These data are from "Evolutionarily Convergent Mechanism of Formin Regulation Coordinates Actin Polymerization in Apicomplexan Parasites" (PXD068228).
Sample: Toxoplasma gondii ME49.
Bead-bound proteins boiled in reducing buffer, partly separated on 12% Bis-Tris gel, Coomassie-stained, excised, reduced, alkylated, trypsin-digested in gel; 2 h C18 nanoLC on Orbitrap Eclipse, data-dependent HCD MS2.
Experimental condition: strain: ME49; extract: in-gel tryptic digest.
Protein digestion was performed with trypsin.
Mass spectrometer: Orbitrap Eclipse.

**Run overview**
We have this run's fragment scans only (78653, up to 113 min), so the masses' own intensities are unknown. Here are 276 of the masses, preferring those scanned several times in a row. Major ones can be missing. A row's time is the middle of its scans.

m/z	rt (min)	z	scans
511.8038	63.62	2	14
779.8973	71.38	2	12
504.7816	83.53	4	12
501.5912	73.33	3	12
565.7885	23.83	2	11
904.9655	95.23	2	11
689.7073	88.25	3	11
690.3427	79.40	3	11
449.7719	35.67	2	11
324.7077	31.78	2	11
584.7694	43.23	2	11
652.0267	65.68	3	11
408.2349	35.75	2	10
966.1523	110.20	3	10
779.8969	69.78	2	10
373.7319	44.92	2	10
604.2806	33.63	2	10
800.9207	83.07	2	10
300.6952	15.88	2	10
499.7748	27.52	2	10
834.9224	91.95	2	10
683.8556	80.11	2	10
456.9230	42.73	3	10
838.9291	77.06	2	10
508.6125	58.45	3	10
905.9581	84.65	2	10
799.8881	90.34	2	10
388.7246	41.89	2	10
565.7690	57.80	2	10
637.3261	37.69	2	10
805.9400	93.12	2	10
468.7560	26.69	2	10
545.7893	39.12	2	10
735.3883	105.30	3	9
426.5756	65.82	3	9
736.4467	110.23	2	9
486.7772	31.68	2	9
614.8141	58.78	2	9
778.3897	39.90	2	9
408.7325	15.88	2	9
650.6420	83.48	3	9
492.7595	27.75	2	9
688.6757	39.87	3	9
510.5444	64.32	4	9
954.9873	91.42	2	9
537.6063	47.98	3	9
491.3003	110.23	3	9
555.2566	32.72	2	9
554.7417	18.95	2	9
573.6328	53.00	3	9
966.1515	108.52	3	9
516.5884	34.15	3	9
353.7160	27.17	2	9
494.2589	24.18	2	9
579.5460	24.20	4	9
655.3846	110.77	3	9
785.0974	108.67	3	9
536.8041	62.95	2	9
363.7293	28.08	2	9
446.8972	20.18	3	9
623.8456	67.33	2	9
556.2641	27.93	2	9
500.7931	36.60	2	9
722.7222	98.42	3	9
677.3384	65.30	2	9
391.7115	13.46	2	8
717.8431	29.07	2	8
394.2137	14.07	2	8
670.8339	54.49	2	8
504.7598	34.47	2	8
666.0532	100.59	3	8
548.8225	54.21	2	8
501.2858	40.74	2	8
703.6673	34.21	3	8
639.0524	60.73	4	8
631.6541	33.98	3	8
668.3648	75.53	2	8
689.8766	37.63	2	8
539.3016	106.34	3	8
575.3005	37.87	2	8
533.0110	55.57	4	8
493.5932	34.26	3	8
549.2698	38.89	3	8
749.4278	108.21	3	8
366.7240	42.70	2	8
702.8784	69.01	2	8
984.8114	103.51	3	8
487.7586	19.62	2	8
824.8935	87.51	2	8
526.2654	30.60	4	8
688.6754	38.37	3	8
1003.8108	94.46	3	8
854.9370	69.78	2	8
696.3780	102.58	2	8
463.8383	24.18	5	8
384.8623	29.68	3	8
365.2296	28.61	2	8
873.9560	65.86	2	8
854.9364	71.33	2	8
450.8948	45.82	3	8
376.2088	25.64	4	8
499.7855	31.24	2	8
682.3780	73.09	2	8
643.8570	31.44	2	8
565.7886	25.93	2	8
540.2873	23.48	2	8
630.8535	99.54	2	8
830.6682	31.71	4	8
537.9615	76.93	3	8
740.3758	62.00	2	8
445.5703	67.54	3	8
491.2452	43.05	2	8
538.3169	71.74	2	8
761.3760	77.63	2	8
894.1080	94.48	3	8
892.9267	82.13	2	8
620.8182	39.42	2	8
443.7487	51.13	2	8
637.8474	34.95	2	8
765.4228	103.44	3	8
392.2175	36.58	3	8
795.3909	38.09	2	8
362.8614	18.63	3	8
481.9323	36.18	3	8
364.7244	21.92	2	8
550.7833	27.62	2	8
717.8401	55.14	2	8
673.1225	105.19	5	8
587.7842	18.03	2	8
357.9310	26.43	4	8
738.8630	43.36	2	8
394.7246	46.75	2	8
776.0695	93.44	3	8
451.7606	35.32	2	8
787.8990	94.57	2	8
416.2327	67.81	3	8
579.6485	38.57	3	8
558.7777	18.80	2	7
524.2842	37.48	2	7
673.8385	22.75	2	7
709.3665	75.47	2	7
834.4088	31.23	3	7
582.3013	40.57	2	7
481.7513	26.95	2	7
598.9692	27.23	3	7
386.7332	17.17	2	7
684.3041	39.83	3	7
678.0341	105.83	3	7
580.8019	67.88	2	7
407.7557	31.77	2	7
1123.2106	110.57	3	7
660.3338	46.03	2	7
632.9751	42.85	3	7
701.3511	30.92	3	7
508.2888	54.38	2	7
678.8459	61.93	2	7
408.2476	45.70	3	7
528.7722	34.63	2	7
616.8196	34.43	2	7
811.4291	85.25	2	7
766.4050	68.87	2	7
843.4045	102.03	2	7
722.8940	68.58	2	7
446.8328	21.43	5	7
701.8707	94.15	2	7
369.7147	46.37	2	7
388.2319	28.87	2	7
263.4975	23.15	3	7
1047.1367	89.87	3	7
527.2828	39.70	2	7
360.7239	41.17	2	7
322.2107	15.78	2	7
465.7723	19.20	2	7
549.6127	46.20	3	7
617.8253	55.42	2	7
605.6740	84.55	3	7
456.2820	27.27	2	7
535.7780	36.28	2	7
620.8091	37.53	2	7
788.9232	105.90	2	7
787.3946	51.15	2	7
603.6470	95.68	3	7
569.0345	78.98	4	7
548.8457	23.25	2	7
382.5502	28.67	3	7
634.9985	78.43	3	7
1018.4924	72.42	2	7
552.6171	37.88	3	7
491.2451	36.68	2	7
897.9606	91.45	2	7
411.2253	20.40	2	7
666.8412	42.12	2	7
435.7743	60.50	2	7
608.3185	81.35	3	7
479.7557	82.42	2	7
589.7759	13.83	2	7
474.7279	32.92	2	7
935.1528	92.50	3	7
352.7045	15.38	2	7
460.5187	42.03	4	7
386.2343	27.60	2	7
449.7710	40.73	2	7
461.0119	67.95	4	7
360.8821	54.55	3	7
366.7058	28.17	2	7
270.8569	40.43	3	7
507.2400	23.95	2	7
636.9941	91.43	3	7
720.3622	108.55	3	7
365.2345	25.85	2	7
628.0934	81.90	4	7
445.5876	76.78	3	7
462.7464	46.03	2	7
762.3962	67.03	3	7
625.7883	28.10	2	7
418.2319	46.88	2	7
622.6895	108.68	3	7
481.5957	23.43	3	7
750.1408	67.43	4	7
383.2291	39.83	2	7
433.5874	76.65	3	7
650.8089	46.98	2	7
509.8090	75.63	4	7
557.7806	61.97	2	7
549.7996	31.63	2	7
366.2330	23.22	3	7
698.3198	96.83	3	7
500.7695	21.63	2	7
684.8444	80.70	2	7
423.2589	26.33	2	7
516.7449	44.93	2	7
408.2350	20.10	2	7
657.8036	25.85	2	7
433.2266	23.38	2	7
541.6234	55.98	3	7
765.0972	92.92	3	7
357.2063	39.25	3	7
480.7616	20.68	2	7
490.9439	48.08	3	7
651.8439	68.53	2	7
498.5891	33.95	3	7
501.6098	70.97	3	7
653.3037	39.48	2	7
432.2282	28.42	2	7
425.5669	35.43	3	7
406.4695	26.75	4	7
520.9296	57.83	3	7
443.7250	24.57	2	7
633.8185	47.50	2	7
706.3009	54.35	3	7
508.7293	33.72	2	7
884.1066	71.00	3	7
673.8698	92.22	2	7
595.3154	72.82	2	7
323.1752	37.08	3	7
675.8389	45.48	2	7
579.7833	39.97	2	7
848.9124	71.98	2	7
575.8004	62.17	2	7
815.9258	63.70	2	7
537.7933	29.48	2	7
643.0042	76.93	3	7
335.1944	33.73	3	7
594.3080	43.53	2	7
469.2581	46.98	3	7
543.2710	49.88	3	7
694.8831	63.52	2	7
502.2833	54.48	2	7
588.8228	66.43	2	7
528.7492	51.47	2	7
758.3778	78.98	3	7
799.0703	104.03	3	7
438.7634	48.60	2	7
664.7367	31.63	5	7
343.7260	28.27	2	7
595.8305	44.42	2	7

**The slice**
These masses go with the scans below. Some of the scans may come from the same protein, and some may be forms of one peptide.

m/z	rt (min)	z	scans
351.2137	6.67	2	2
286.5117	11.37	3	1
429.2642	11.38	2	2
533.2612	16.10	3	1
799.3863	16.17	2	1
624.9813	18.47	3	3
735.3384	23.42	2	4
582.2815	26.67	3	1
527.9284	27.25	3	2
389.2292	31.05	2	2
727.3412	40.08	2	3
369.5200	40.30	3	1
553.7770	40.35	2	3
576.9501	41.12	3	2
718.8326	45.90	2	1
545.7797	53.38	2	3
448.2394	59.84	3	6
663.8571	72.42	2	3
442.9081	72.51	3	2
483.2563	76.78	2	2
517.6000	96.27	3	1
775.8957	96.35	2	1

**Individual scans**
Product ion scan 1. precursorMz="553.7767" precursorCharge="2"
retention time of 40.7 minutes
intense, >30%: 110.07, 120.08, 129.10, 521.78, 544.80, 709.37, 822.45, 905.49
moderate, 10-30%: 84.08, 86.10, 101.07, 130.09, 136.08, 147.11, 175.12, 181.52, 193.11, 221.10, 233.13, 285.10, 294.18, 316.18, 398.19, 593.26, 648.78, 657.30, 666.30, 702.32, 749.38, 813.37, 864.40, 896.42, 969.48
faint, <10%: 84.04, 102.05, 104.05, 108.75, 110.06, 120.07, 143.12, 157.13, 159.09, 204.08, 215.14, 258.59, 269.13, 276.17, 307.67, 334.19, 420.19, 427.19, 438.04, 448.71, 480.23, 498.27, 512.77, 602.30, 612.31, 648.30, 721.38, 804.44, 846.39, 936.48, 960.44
Interpreted peaks:
ion	m/z
y1	147.11
y2	294.18
y4	498.27
y5	612.31
y6	709.37
y7	822.45
y8	969.48
b2	285.10
b3	398.19
b6	666.30
b7	813.37
b8	960.44
y1-H2O	129.10
y1-NH3	130.09
y2-H2O	276.17
y8-CH4SO	905.49
b2-CH4SO	221.10
b3-CH4SO	334.19
b6-CH4SO	602.30
b6-H2O	648.30
prec-CH4SO²⁺	521.78
PNG internal	269.13
immonium K-NH3	84.08
immonium L/I	86.10
immonium M	104.05
immonium H	110.07
immonium F	120.08
Top hit: HM(ox)LPNGFFK (prob. 0.99)
Protein: Ribosomal protein RPL32 (RPL32, A0A125YTP4)

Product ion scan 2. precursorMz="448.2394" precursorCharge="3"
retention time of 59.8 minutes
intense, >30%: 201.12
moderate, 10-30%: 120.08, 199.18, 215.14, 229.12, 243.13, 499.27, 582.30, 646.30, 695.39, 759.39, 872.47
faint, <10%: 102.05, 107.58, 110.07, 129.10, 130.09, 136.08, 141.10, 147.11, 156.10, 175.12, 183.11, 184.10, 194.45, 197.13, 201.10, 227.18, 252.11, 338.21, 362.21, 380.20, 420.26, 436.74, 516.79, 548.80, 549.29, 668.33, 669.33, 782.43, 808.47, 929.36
Interpreted peaks:
ion	m/z
y1	147.11
y3	362.21
y4	499.27
y5	646.30
y6	759.39
y6²⁺	380.20
y7	872.47
y7²⁺	436.74
b2	229.12
y1-H2O	129.10
y1-NH3	130.09
y5-CH4SO	582.30
y6-CH4SO	695.39
y7-CH4SO	808.47
y9-H2O²⁺	548.80
y9-NH3²⁺	549.29
a2	201.12
LL-CO internal	199.18
IE-CO internal	215.14
LL internal	227.18
IE internal	243.13
HN internal	252.11
immonium E	102.05
immonium H	110.07
Top hit: DIELLLM(ox)HNTK (prob. 0.99)
Protein: Ribosomal protein RPL32 (RPL32, A0A125YTP4)

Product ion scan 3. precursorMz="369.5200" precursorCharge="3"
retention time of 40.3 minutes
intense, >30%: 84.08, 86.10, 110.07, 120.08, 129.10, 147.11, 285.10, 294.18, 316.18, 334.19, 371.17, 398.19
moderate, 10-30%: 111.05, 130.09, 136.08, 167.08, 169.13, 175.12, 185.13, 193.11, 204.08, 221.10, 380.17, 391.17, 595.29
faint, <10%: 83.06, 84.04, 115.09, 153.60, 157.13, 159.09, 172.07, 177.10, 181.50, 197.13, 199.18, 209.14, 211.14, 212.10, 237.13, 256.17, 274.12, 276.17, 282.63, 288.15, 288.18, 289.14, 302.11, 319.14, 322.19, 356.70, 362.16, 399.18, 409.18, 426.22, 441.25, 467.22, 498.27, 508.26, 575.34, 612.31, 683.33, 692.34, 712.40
Same neutral mass as scan 1, at another charge and at about the same time. Recurring here: scan 1's b2, b3, y1, y2 and y4.
Interpreted peaks:
ion	m/z
y1	147.11
y2	294.18
y3	441.25
y4	498.27
b2	285.10
b3	398.19
y1-H2O	129.10
y1-NH3	130.09
y2-H2O	276.17
y5-NH3	595.29
y6-NH3	692.34
b2-CH4SO	221.10
b3-CH4SO	334.19
b3-H2O	380.17
NG internal	172.07
LP internal	211.14
PN internal	212.10
NGF internal	319.14
immonium K-NH3	84.08
immonium L/I	86.10
immonium H	110.07
immonium F	120.08
Top hit: HM(ox)LPNGFFK (prob. 0.99)
Protein: Ribosomal protein RPL32 (RPL32, A0A125YTP4)

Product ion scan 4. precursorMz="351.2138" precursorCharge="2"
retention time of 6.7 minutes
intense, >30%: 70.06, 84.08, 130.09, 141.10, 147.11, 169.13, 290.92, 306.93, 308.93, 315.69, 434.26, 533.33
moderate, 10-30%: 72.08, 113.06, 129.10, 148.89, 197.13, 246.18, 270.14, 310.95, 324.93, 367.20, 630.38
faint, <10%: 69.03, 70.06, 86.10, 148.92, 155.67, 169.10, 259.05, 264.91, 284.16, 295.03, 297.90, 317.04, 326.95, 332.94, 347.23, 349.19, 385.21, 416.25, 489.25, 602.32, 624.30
Interpreted peaks:
ion	m/z
y1	147.11
y2	246.18
y3	347.23
y4	434.26
y5	533.33
y6	630.38
y6²⁺	315.69
b2	169.10
y1-H2O	129.10
y1-NH3	130.09
y4-H2O	416.25
a2	141.10
PV-CO internal	169.13
PV internal	197.13
PVS internal	284.16
PVST internal	385.21
immonium P	70.06
immonium V	72.08
immonium K-NH3	84.08
Top hit: APVSTVK (prob. 0.99)
Protein: Ribosomal protein RPL32 (RPL32, A0A125YTP4)

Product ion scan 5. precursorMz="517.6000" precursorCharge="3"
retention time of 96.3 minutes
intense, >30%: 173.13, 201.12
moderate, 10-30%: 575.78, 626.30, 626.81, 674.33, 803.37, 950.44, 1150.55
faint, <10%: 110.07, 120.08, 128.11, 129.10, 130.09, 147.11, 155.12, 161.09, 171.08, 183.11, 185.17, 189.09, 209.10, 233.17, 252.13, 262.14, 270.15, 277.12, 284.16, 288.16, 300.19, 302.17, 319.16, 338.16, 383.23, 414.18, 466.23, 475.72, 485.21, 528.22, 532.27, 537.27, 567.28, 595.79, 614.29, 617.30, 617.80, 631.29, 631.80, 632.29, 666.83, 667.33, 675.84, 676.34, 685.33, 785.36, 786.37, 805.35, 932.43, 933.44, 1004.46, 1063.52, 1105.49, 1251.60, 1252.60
Interpreted peaks:
ion	m/z
y1	147.11
y2	262.14
y3	319.16
y4	466.23
y5	537.27
y6	674.33
y7	803.37
y8	950.44
y8²⁺	475.72
y9	1063.52
y9²⁺	532.27
y10	1150.55
y10²⁺	575.78
y11	1251.60
y11²⁺	626.30
y12²⁺	675.84
b2	201.12
b3	300.19
y1-H2O	129.10
y1-NH3	130.09
y7-H2O	785.36
y8-H2O	932.43
y11-H2O²⁺	617.30
y12-H2O²⁺	666.83
y12-NH3²⁺	667.33
b2-H2O	183.11
b4-H2O	383.23
a2	173.13
TS-CO internal	161.09
TS-H2O internal	171.08
TS internal	189.09
HA internal	209.10
VTS-H2O internal	270.15
FE internal	277.12
TSL-H2O internal	284.16
VTS internal	288.16
TSL internal	302.17
FEH internal	414.18
FEHA internal	485.21
immonium H	110.07
immonium F	120.08
y11²⁺ iso1	626.81
y12²⁺ iso1	676.34
y11 iso1	1252.60
Top hit: SLVTSLFEHAFGDK (prob. 0.99)
Protein: HEAT repeat-containing protein 1 (TGME49_311030, A0A125YY44)

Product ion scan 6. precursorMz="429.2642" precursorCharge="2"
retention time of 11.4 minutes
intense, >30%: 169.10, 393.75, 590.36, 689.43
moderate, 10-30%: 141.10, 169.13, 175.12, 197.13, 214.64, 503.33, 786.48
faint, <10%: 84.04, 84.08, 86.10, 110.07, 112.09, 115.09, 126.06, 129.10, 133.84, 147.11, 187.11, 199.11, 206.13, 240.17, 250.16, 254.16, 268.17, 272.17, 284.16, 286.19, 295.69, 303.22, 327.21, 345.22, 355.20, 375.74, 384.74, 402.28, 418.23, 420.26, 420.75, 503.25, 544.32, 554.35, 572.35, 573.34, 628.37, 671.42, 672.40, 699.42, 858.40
Relative to scan 4, the neutral mass is about 156.10 Da heavier. The peaks in common include that scan's b2. Moved by the same mass: that scan's y1 to 303.22 (y2 here), y2 to 402.28 (y3 here), y3 to 503.33 (y4 here), y4 to 590.36 (y5 here), y5 to 689.43 (y6 here).
Interpreted peaks:
ion	m/z
y1	175.12
y2	303.22
y3	402.28
y4	503.33
y5	590.36
y5²⁺	295.69
y6	689.43
y6²⁺	345.22
y7	786.48
y7²⁺	393.75
b2	169.10
b3	268.17
b4	355.20
y2-NH3	286.19
y5-H2O	572.35
y5-NH3	573.34
y6-H2O	671.42
y6-NH3	672.40
y7-H2O²⁺	384.74
b3-H2O	250.16
a2	141.10
a3	240.17
a4	327.21
prec-H2O²⁺	420.26
PV-CO internal	169.13
VS internal	187.11
PV internal	197.13
PVS internal	284.16
immonium K-NH3	84.08
immonium R-NH3	112.09
Top hit: APVSTVKR (prob. 0.99)
Protein: Ribosomal protein RPL32 (RPL32, A0A125YTP4)

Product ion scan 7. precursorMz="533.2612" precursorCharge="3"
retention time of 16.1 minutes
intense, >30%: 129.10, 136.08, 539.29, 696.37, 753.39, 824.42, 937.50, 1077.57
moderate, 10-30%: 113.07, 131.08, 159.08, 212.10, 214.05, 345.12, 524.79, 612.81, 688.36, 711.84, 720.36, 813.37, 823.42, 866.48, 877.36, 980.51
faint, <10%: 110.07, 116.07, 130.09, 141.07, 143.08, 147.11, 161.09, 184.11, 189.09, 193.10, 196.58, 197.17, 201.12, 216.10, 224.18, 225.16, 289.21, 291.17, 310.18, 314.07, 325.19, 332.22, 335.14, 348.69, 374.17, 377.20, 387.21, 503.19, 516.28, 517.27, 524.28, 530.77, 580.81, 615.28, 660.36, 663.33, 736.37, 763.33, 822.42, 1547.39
Interpreted peaks:
ion	m/z
y1	147.11
y6	696.37
y6²⁺	348.69
y7	753.39
y7²⁺	377.20
y8	866.48
y9	980.51
y10	1077.57
y10²⁺	539.29
y11²⁺	612.81
y12²⁺	663.33
y13²⁺	720.36
b2	159.08
b4	374.17
y1-H2O	129.10
y1-NH3	130.09
y5-NH3	516.28
y7-NH3	736.37
y10-NH3²⁺	530.77
y11-CH4SO²⁺	580.81
y13-CH4SO²⁺	688.36
y13-NH3²⁺	711.84
b2-H2O	141.07
b5-H2O	503.19
a2	131.08
PN-CO internal	184.11
PN internal	212.10
TN internal	216.10
PNI internal	325.19
immonium Y	136.08
Top hit: GTNTM(ox)PNIGYGSNKK (prob. 0.99)
Protein: Ribosomal protein RPL32 (RPL32, A0A125YTP4)

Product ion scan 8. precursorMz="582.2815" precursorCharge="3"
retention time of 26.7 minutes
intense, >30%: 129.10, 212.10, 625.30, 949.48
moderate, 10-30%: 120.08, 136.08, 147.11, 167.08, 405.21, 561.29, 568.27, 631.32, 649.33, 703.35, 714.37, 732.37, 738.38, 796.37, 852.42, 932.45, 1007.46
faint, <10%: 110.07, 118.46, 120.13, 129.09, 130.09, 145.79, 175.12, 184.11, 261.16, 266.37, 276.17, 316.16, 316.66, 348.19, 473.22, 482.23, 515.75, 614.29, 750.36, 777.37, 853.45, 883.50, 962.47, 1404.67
Interpreted peaks:
ion	m/z
y1	147.11
y2	261.16
y3	348.19
y4	405.21
y5	568.27
y6	625.30
y7	738.38
y8	852.42
y9	949.48
b2	276.17
b6	649.33
b7	796.37
b9	1007.46
y1-H2O	129.10
y1-NH3	130.09
y9-NH3	932.45
b3-NH3	316.16
b6-H2O	631.32
b6-NH3²⁺	316.66
b7-CH4SO	732.37
PN-CO internal	184.11
PN internal	212.10
immonium F	120.08
immonium Y	136.08
Top hit: FKGTNTM(ox)PNIGYGSNK (prob. 0.99)
Protein: Ribosomal protein RPL32 (RPL32, A0A125YTP4)

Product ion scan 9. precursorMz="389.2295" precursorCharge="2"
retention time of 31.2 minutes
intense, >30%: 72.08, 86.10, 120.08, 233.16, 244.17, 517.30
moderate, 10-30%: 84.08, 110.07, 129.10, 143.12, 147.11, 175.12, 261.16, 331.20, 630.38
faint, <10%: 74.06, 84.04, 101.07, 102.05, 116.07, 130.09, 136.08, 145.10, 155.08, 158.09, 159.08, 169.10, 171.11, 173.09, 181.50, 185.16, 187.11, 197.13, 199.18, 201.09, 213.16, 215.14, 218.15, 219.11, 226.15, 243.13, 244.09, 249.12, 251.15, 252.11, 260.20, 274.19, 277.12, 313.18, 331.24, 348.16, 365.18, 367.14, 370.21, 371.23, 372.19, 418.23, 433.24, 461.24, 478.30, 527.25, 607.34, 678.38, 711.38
Interpreted peaks:
ion	m/z
y1	147.11
y2	244.17
y3	331.20
y4	418.23
y5	517.30
y6	630.38
b2	261.16
y1-H2O	129.10
y1-NH3	130.09
y2-H2O	226.15
y3-H2O	313.18
a2	233.16
VS-H2O internal	169.10
LV-CO internal	185.16
VS internal	187.11
LV internal	213.16
immonium V	72.08
immonium K-NH3	84.08
immonium L/I	86.10
immonium F	120.08
Top hit: FLVSSPK (prob. 0.99)
Protein: Ribosomal protein RPL32 (RPL32, A0A125YTP4)

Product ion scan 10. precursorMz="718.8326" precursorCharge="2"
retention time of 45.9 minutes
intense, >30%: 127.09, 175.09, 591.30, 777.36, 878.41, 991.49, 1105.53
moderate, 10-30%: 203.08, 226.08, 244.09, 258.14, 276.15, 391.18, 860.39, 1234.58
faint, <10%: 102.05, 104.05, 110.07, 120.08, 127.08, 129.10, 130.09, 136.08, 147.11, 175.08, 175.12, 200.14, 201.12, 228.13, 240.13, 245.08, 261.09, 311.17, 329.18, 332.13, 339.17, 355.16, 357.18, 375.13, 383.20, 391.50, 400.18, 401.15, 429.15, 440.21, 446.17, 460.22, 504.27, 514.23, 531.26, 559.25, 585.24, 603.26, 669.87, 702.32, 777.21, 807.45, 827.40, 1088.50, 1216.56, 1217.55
Interpreted peaks:
ion	m/z
y1	147.11
y2	276.15
y3	391.18
y4	504.27
y5	591.30
y7	777.36
y8	878.41
y9	991.49
y10	1105.53
y11	1234.58
b2	203.08
b3	332.13
b4	446.17
b5	559.25
y1-H2O	129.10
y1-NH3	130.09
y2-H2O	258.14
y6-H2O	702.32
y8-H2O	860.39
y10-NH3	1088.50
y11-H2O	1216.56
y11-NH3	1217.55
b4-NH3	429.15
a2	175.09
NL-CO internal	200.14
SL internal	201.12
EN-H2O internal	226.08
NL internal	228.13
EN internal	244.09
DE internal	245.08
ME internal	261.09
NLT-H2O internal	311.17
NLT internal	329.18
ENL-H2O internal	339.17
ENL internal	357.18
MEN internal	375.13
immonium E	102.05
immonium M	104.05
Top hit: AMENLTGESLDEK (prob. 0.99)
Protein: HEAT repeat-containing protein 1 (TGME49_311030, A0A125YY44)

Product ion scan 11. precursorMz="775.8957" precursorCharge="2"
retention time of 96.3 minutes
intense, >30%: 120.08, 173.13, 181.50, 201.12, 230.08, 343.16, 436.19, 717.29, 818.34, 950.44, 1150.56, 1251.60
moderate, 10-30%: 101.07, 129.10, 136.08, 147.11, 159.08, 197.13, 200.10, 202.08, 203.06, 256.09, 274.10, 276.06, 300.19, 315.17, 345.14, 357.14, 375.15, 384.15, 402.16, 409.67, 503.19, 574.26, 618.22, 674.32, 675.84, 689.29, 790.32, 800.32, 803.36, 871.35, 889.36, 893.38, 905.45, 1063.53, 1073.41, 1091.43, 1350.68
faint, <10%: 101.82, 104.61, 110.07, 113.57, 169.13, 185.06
The same neutral mass as scan 5, at another charge and at about the same time. Shared peaks include scan 5's y1, y6, y7, y8, y9, y10, y11 and y12²⁺.
Interpreted peaks:
ion	m/z
y1	147.11
y6	674.32
y7	803.36
y8	950.44
y9	1063.53
y10	1150.56
y11	1251.60
y12	1350.68
y12²⁺	675.84
b2	201.12
b3	300.19
y1-H2O	129.10
a2	173.13
immonium H	110.07
immonium F	120.08
Top hit: SLVTSLFEHAFGDK (prob. 0.99)
Protein: HEAT repeat-containing protein 1 (TGME49_311030, A0A125YY44)

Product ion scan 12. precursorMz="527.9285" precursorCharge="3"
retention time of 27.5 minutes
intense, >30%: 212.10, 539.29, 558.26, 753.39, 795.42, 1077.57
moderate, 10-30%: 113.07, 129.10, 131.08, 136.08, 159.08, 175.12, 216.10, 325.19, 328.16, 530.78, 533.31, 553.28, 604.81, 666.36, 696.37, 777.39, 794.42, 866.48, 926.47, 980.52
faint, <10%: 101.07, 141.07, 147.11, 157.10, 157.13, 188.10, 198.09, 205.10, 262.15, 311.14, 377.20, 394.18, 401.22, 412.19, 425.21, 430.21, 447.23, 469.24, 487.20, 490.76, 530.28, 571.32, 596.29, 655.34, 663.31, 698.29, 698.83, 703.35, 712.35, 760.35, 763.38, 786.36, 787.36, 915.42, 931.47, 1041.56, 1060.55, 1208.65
Against scan 7, the neutral mass is about 16.00 Da lighter. Recurring here: scan 7's y1, y6, y7, y7²⁺, y8, y9, y10 and y10²⁺. Shifted by that mass, divided by the ion's charge: scan 7's y11²⁺ to 604.81, y12²⁺ to 655.34, y13²⁺ to 712.35.
Interpreted peaks:
ion	m/z
y1	147.11
y5	533.31
y6	696.37
y7	753.39
y7²⁺	377.20
y8	866.48
y9	980.52
y9²⁺	490.76
y10	1077.57
y10²⁺	539.29
y11²⁺	604.81
y12²⁺	655.34
y13²⁺	712.35
b2	159.08
y1-H2O	129.10
y10-NH3	1060.55
y10-NH3²⁺	530.78
y13-H2O²⁺	703.35
b2-H2O	141.07
b5-H2O	487.20
b7-H2O	698.29
a2	131.08
TN-CO internal	188.10
TN-H2O internal	198.09
PN internal	212.10
TN internal	216.10
PNI internal	325.19
immonium Y	136.08
Top hit: GTNTMPNIGYGSNKK (prob. 0.99)
Protein: Ribosomal protein RPL32 (RPL32, A0A125YTP4)
Likely also present: SRGEQPMQLQYSR/3 at m/z 527.26, with y1 175.12, y2 262.15, y3 425.21, b4 430.21, y4 553.28, b5 558.26, y5 666.36, b7 786.36, y6 794.42

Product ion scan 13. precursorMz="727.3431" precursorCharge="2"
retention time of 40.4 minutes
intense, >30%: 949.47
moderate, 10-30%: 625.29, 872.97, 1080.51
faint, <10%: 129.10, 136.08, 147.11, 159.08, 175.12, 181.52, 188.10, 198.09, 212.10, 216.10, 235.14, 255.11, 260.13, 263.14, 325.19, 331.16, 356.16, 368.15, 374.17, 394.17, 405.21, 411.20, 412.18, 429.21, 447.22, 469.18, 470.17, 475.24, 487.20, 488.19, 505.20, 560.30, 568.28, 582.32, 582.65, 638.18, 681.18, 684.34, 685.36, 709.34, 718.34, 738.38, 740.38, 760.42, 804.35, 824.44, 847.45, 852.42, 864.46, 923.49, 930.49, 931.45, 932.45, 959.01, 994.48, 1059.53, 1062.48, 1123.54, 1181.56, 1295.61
Relative to scan 12, this peptide measures about 128.09 Da lighter. Shared peaks include that scan's b2 and y1. Moved by the same mass: that scan's y5 to 405.21 (y4 here), y6 to 568.28 (y5 here), y7 to 625.29 (y6 here), y8 to 738.38 (y7 here), y9 to 852.42 (y8 here).
Interpreted peaks:
ion	m/z
y1	147.11
y4	405.21
y5	568.28
y6	625.29
y7	738.38
y8	852.42
y9	949.47
y9²⁺	475.24
y10	1080.51
y11	1181.56
y12	1295.61
b2	159.08
b4	374.17
b5	505.20
y1-H2O	129.10
y3-NH3	331.16
y9-H2O	931.45
y9-NH3	932.45
b3-H2O	255.11
b4-H2O	356.16
b5-H2O	487.20
b5-NH3	488.19
prec-H2O²⁺	718.34
TN-CO internal	188.10
TN-H2O internal	198.09
PN internal	212.10
TN internal	216.10
PNI internal	325.19
immonium Y	136.08
Top hit: GTNTMPNIGYGSNK (prob. 0.99)
Protein: Ribosomal protein RPL32 (RPL32, A0A125YTP4)

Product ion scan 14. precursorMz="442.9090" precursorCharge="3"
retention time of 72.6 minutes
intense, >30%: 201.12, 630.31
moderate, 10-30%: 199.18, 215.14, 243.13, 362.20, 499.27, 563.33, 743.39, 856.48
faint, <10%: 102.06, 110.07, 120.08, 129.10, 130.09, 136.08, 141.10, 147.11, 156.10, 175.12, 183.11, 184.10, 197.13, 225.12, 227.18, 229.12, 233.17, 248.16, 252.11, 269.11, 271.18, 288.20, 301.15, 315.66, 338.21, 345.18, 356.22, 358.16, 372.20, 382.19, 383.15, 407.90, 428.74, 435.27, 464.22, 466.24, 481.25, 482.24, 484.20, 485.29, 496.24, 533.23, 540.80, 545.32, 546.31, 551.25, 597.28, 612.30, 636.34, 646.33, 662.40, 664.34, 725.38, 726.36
Relative to scan 2, this peptide measures about 15.99 Da lighter. The peaks in common include scan 2's b2, y1, y3 and y4. Moved by the same mass, divided by the ion's charge: that scan's y5 to 630.31, y6 to 743.39, y6²⁺ to 372.20, y7 to 856.48, y7²⁺ to 428.74.
Interpreted peaks:
ion	m/z
y1	147.11
y2	248.16
y3	362.20
y4	499.27
y5	630.31
y5²⁺	315.66
y6	743.39
y6²⁺	372.20
y7	856.48
y7²⁺	428.74
y8²⁺	485.29
b2	229.12
b3	358.16
y1-H2O	129.10
y1-NH3	130.09
y3-NH3	345.18
y4-H2O	481.25
y4-NH3	482.24
y5-H2O	612.30
y6-H2O	725.38
y6-NH3	726.36
y9-H2O²⁺	540.80
a2	201.12
LL-CO internal	199.18
IE-CO internal	215.14
IE-H2O internal	225.12
LL internal	227.18
IE internal	243.13
HN internal	252.11
MH internal	269.11
IEL-H2O internal	338.21
IEL internal	356.22
LMH internal	382.19
MHN internal	383.15
MHNT internal	484.20
LMHN internal	496.24
immonium E	102.06
immonium H	110.07
Top hit: DIELLLMHNTK (prob. 0.99)
Protein: Ribosomal protein RPL32 (RPL32, A0A125YTP4)
Likely also present: KGDYSIVQFLR/3 at m/z 442.58, with y1 175.12, y2 288.20, b3 301.15, y3 435.27, b5 551.25, y4 563.33, y5 662.40, b6 664.34

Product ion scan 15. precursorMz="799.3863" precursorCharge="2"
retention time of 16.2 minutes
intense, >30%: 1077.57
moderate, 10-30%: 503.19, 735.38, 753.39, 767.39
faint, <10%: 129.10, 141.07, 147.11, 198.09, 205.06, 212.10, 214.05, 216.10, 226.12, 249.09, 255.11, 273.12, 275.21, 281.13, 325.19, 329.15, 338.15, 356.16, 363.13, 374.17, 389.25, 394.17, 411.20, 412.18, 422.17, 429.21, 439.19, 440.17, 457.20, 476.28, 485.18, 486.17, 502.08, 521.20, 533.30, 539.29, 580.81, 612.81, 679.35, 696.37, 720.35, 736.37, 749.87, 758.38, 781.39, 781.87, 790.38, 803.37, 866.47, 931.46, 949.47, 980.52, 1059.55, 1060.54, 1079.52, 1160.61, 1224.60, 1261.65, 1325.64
Same neutral mass as scan 7, at another charge and at about the same time. Recurring here: that scan's y6, y7, y8, y9, y10, y10²⁺, y11²⁺ and y13²⁺.
Interpreted peaks:
ion	m/z
y1	147.11
y2	275.21
y3	389.25
y4	476.28
y5	533.30
y6	696.37
y7	753.39
y8	866.47
y9	980.52
y10	1077.57
y10²⁺	539.29
y11	1224.60
y11²⁺	612.81
y12	1325.64
y13²⁺	720.35
b3	273.12
b4	374.17
b5	521.20
y1-H2O	129.10
y6-NH3	679.35
y7-H2O	735.38
y7-NH3	736.37
y10-H2O	1059.55
y10-NH3	1060.54
y11-CH4SO	1160.61
y11-CH4SO²⁺	580.81
y12-CH4SO	1261.65
b2-H2O	141.07
b3-H2O	255.11
b4-H2O	356.16
b5-CH4SO	457.20
b5-H2O	503.19
prec-CH4SO²⁺	767.39
prec-H2O²⁺	790.38
TN-H2O internal	198.09
PN internal	212.10
TN internal	216.10
TM(ox) internal	249.09
PNI internal	325.19
NTM(ox) internal	363.13
YGSN internal	422.17
Top hit: GTNTM(ox)PNIGYGSNKK (prob. 0.99)
Protein: Ribosomal protein RPL32 (RPL32, A0A125YTP4)

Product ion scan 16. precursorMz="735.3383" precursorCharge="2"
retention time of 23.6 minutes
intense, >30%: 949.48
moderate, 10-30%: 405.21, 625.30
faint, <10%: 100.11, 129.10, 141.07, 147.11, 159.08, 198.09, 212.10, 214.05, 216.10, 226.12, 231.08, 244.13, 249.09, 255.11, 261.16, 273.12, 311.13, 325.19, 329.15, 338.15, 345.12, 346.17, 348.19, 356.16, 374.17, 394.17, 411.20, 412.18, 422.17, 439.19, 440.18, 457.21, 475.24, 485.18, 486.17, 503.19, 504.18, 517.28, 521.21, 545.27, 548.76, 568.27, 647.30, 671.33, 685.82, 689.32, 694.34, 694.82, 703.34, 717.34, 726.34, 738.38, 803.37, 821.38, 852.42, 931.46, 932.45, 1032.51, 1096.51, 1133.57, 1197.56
Compared with scan 13, the neutral mass is about 15.99 Da heavier. The peaks in common include that scan's y1, y4, y5, y6, y7, y8, y9 and y9²⁺. Shifted by that mass: scan 13's b5 to 521.21, y10 to 1096.51, y11 to 1197.56.
Interpreted peaks:
ion	m/z
y1	147.11
y2	261.16
y3	348.19
y4	405.21
y5	568.27
y6	625.30
y7	738.38
y8	852.42
y9	949.48
y9²⁺	475.24
y10	1096.51
y10²⁺	548.76
y11	1197.56
b2	159.08
b3	273.12
b4	374.17
b5	521.21
y1-H2O	129.10
y2-NH3	244.13
y9-H2O	931.46
y9-NH3	932.45
y10-CH4SO	1032.51
y11-CH4SO	1133.57
y12-H2O²⁺	647.30
b2-H2O	141.07
b3-H2O	255.11
b4-H2O	356.16
b5-CH4SO	457.21
b5-H2O	503.19
b5-NH3	504.18
a4	346.17
prec-CH4SO²⁺	703.34
prec-H2O²⁺	726.34
TN-H2O internal	198.09
PN internal	212.10
TN internal	216.10
TM(ox)-H2O internal	231.08
TM(ox) internal	249.09
PNI internal	325.19
YGSN internal	422.17
PNIGY internal	545.27
Top hit: GTNTM(ox)PNIGYGSNK (prob. 0.99)
Protein: Ribosomal protein RPL32 (RPL32, A0A125YTP4)

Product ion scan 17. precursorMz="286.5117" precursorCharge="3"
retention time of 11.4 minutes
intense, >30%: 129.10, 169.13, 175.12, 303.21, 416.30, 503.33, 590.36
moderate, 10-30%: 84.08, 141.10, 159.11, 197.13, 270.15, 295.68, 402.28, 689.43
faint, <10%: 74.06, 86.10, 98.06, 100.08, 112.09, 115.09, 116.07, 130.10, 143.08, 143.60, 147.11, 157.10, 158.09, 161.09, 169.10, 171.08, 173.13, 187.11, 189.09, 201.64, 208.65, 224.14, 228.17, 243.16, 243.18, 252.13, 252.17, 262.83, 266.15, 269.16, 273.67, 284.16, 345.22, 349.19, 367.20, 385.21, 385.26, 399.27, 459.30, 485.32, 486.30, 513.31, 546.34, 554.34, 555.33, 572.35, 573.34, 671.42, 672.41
The same neutral mass as scan 6, in a different charge state and at about the same time. Recurring here: scan 6's y1, y2, y3, y4, y5, y5²⁺, y6 and y6²⁺.
Interpreted peaks:
ion	m/z
y1	175.12
y2	303.21
y3	402.28
y3²⁺	201.64
y4	503.33
y4²⁺	252.17
y5	590.36
y5²⁺	295.68
y6	689.43
y6²⁺	345.22
y7³⁺	262.83
b2	169.10
y1-NH3	158.09
y2-NH3²⁺	143.60
y3-NH3	385.26
y4-H2O	485.32
y4-NH3	486.30
y4-H2O²⁺	243.16
y5-H2O	572.35
y5-NH3	573.34
y6-H2O	671.42
y6-NH3	672.41
a2	141.10
VS-CO internal	159.11
ST-CO internal	161.09
PV-CO internal	169.13
ST-H2O internal	171.08
VS internal	187.11
ST internal	189.09
PV internal	197.13
VK internal	228.17
PVS-H2O internal	266.15
PVS internal	284.16
PVST internal	385.21
immonium T	74.06
immonium K-NH3	84.08
immonium R-NH3	112.09
Top hit: APVSTVKR (prob. 0.99)
Protein: Ribosomal protein RPL32 (RPL32, A0A125YTP4)

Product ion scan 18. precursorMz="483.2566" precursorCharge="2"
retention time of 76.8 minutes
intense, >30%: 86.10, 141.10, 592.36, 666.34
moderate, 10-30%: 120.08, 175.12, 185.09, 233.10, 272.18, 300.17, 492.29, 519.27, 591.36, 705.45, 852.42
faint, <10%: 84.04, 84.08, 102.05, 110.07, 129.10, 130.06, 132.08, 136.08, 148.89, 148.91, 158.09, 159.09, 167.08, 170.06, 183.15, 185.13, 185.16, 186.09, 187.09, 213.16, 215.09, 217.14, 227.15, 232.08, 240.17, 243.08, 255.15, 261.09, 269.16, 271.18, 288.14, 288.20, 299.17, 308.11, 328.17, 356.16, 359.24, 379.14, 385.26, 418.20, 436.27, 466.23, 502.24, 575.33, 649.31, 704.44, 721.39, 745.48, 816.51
Interpreted peaks:
ion	m/z
y1	175.12
y2	288.20
y3	359.24
y4	519.27
y5	666.34
y6	852.42
b2	300.17
y1-NH3	158.09
y2-NH3	271.18
y4-NH3	502.24
y5-NH3	649.31
y6-NH3²⁺	418.20
a2	272.18
AL internal	185.13
C(cam)A internal	232.08
FC(cam) internal	308.11
FC(cam)A internal	379.14
immonium L/I	86.10
immonium F	120.08
immonium W	159.09
Top hit: LWFC(cam)ALR (prob. 0.99)
Protein: HEAT repeat-containing protein 1 (TGME49_311030, A0A125YY44)

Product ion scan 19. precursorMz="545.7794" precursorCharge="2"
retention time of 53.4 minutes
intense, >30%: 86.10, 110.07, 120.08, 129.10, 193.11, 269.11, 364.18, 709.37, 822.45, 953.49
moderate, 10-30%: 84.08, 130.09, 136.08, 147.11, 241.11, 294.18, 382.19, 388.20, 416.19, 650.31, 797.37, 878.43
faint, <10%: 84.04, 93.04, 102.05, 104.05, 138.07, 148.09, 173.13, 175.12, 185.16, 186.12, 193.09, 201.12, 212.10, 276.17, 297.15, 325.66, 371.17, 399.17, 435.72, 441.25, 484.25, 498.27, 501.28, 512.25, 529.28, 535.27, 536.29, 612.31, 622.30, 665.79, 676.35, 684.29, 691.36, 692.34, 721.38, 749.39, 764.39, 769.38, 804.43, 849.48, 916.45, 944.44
Against scan 3, the neutral mass is about 15.99 Da lighter. Recurring here: scan 3's y1, y2, y3 and y4. Shifted by that mass: scan 3's b2 to 269.11, b3 to 382.19.
Interpreted peaks:
ion	m/z
y1	147.11
y2	294.18
y3	441.25
y4	498.27
y5	612.31
y6	709.37
y7	822.45
y8	953.49
b2	269.11
b3	382.19
b5²⁺	297.15
b6	650.31
b6²⁺	325.66
b7	797.37
b8	944.44
y1-H2O	129.10
y1-NH3	130.09
y2-H2O	276.17
y6-NH3	692.34
b3-H2O	364.18
a2	241.11
a7	769.38
a8	916.45
PN internal	212.10
PNGF internal	416.19
immonium K-NH3	84.08
immonium L/I	86.10
immonium M	104.05
immonium H	110.07
immonium F	120.08
Top hit: HMLPNGFFK (prob. 0.99)
Protein: Ribosomal protein RPL32 (RPL32, A0A125YTP4)

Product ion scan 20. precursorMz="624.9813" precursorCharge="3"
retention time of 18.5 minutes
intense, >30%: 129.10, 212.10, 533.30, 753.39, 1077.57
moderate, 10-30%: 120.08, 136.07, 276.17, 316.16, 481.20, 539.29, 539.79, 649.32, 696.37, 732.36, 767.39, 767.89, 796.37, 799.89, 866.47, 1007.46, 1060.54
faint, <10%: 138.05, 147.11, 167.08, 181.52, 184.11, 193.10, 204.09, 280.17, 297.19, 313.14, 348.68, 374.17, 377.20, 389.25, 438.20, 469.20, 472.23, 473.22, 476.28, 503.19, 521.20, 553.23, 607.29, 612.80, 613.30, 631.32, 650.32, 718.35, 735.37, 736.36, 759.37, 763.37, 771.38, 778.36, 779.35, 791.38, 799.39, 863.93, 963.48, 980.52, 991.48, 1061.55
Compared with scan 8, the neutral mass is about 128.10 Da heavier. Shared peaks include that scan's b2, b6, b7, b9 and y1. Moved by the same mass: scan 8's y2 to 389.25 (y3 here), y3 to 476.28 (y4 here), y4 to 533.30 (y5 here), y5 to 696.37 (y6 here), y6 to 753.39 (y7 here).
Interpreted peaks:
ion	m/z
y1	147.11
y3	389.25
y4	476.28
y5	533.30
y6	696.37
y6²⁺	348.68
y7	753.39
y7²⁺	377.20
y8	866.47
y9	980.52
y10	1077.57
y10²⁺	539.29
y11²⁺	612.80
y15²⁺	799.39
b2	276.17
b6	649.32
b7	796.37
b9	1007.46
y1-H2O	129.10
y7-H2O	735.37
y7-NH3	736.36
y9-NH3	963.48
y10-NH3	1060.54
y15-CH4SO²⁺	767.39
b3-NH3	316.16
b6-H2O	631.32
b7-CH4SO	732.36
b7-H2O	778.36
PN-CO internal	184.11
PN internal	212.10
GTNT internal	374.17
immonium F	120.08
immonium Y	136.07
y10²⁺ iso1	539.79
y15-CH4SO²⁺ iso1	767.89
y15²⁺ iso1	799.89
Top hit: FKGTNTM(ox)PNIGYGSNKK (prob. 0.99)
Protein: Ribosomal protein RPL32 (RPL32, A0A125YTP4)

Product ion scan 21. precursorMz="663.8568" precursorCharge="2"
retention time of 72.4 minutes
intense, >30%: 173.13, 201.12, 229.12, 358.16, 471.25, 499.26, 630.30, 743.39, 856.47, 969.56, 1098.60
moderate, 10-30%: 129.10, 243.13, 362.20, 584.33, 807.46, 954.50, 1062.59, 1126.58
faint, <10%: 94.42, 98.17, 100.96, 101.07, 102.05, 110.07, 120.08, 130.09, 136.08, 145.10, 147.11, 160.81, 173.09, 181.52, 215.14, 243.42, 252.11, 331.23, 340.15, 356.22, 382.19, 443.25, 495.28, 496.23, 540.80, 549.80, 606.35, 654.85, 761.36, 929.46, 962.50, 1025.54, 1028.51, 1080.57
The same neutral mass as scan 14, in a different charge state and at about the same time. Shared peaks include scan 14's b2, b3, y1, y3, y4, y5, y6 and y7.
Interpreted peaks:
ion	m/z
y1	147.11
y3	362.20
y4	499.26
y5	630.30
y6	743.39
y7	856.47
y8	969.56
y9	1098.60
y9²⁺	549.80
y10²⁺	606.35
b2	229.12
b3	358.16
b4	471.25
b5	584.33
y1-H2O	129.10
y1-NH3	130.09
y9-H2O²⁺	540.80
b3-H2O	340.15
a2	201.12
a4	443.25
prec-H2O²⁺	654.85
IE-CO internal	215.14
IE internal	243.13
HN internal	252.11
IEL internal	356.22
LMH internal	382.19
LLMH internal	495.28
LMHN internal	496.23
immonium E	102.05
immonium H	110.07
Top hit: DIELLLMHNTK (prob. 0.99)
Protein: Ribosomal protein RPL32 (RPL32, A0A125YTP4)

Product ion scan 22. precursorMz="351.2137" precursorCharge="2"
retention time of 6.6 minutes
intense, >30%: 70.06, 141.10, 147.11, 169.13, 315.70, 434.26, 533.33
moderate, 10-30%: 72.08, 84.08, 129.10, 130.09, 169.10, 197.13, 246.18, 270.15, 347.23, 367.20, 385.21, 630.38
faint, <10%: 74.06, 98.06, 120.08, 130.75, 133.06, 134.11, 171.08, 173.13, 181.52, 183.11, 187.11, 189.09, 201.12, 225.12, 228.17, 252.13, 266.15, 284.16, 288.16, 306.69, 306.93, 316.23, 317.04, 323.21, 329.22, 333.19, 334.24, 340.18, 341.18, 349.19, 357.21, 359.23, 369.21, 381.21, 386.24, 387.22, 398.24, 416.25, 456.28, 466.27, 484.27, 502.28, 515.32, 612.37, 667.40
The same precursor as scan 4 and at about the same time. Shared peaks include scan 4's b2, y1, y2, y3, y4, y5, y6 and y6²⁺.
Interpreted peaks:
ion	m/z
y1	147.11
y2	246.18
y3	347.23
y4	434.26
y5	533.33
y6	630.38
y6²⁺	315.70
b2	169.10
y1-H2O	129.10
y1-NH3	130.09
y2-H2O	228.17
y3-H2O	329.22
y4-H2O	416.25
y5-H2O	515.32
y6-H2O	612.37
y6-H2O²⁺	306.69
a2	141.10
PV-CO internal	169.13
ST-H2O internal	171.08
TV-CO internal	173.13
TV-H2O internal	183.11
VS internal	187.11
ST internal	189.09
PV internal	197.13
TV internal	201.12
PVS-H2O internal	266.15
VST-H2O internal	270.15
PVS internal	284.16
VST internal	288.16
PVST internal	385.21
VSTV internal	387.22
PVSTV internal	484.27
immonium P	70.06
immonium V	72.08
immonium T	74.06
immonium K-NH3	84.08
Top hit: APVSTVK (prob. 0.99)
Protein: Ribosomal protein RPL32 (RPL32, A0A125YTP4)

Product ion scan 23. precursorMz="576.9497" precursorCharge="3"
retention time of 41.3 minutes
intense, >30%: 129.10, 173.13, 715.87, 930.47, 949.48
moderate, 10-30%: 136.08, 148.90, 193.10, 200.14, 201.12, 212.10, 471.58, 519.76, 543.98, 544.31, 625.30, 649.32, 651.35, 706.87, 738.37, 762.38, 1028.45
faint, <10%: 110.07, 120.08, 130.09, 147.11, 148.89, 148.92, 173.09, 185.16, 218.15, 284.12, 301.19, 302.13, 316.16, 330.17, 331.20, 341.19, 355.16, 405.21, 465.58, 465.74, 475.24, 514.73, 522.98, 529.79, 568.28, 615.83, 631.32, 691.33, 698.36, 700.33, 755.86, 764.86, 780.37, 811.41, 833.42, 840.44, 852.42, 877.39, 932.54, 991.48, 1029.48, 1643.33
Against scan 8, the neutral mass is about 16.00 Da lighter. The peaks in common include that scan's b6, y1, y4, y5, y6, y7, y8 and y9. Shifted by that mass: scan 8's b7 to 780.37.
Interpreted peaks:
ion	m/z
y1	147.11
y4	405.21
y5	568.28
y6	625.30
y7	738.37
y8	852.42
y9	949.48
y9²⁺	475.24
b6	649.32
b7	780.37
b9	991.48
b13²⁺	691.33
y1-H2O	129.10
y1-NH3	130.09
b3-NH3	316.16
b6-H2O	631.32
immonium F	120.08
immonium Y	136.08
Top hit: FKGTNTMPNIGYGSNK (prob. 0.99)
Protein: Ribosomal protein RPL32 (RPL32, A0A125YTP4)

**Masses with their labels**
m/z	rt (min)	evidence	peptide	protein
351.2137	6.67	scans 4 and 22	APVSTVK	RPL32
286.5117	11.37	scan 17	APVSTVKR	RPL32
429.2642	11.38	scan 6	APVSTVKR	RPL32
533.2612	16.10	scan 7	GTNTM(ox)PNIGYGSNKK	RPL32
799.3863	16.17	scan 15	GTNTM(ox)PNIGYGSNKK	RPL32
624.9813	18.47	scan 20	FKGTNTM(ox)PNIGYGSNKK	RPL32
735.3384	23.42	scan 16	GTNTM(ox)PNIGYGSNK	RPL32
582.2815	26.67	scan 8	FKGTNTM(ox)PNIGYGSNK	RPL32
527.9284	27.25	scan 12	GTNTMPNIGYGSNKK	RPL32
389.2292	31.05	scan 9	FLVSSPK	RPL32
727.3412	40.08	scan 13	GTNTMPNIGYGSNK	RPL32
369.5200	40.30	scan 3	HM(ox)LPNGFFK	RPL32
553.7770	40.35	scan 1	HM(ox)LPNGFFK	RPL32
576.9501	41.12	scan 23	FKGTNTMPNIGYGSNK	RPL32
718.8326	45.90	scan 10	AMENLTGESLDEK	HEAT repeat-containing protein 1 (A0A125YY44)
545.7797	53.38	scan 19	HMLPNGFFK	RPL32
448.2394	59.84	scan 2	DIELLLM(ox)HNTK	RPL32
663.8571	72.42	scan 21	DIELLLMHNTK	RPL32
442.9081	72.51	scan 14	DIELLLMHNTK	RPL32
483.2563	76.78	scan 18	LWFC(cam)ALR	HEAT repeat-containing protein 1 (A0A125YY44)
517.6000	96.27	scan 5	SLVTSLFEHAFGDK	HEAT repeat-containing protein 1 (A0A125YY44)
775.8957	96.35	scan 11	SLVTSLFEHAFGDK	HEAT repeat-containing protein 1 (A0A125YY44)

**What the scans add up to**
- Scans 1, 2, 3, 4, 6, 7, 8, 9, 12, 13, 14, 15, 16, 17, 19, 20, 21, 22 and 23: 9 peptides of Ribosomal protein RPL32 (RPL32, A0A125YTP4). These scans cover residues 2-9, 48-64 and 67-93 of its 134 residues.
- Scans 5, 10, 11 and 18: 3 peptides of HEAT repeat-containing protein 1 (TGME49_311030, A0A125YY44). These scans cover residues 3630-3650 and 3723-3735 of its 3738 residues.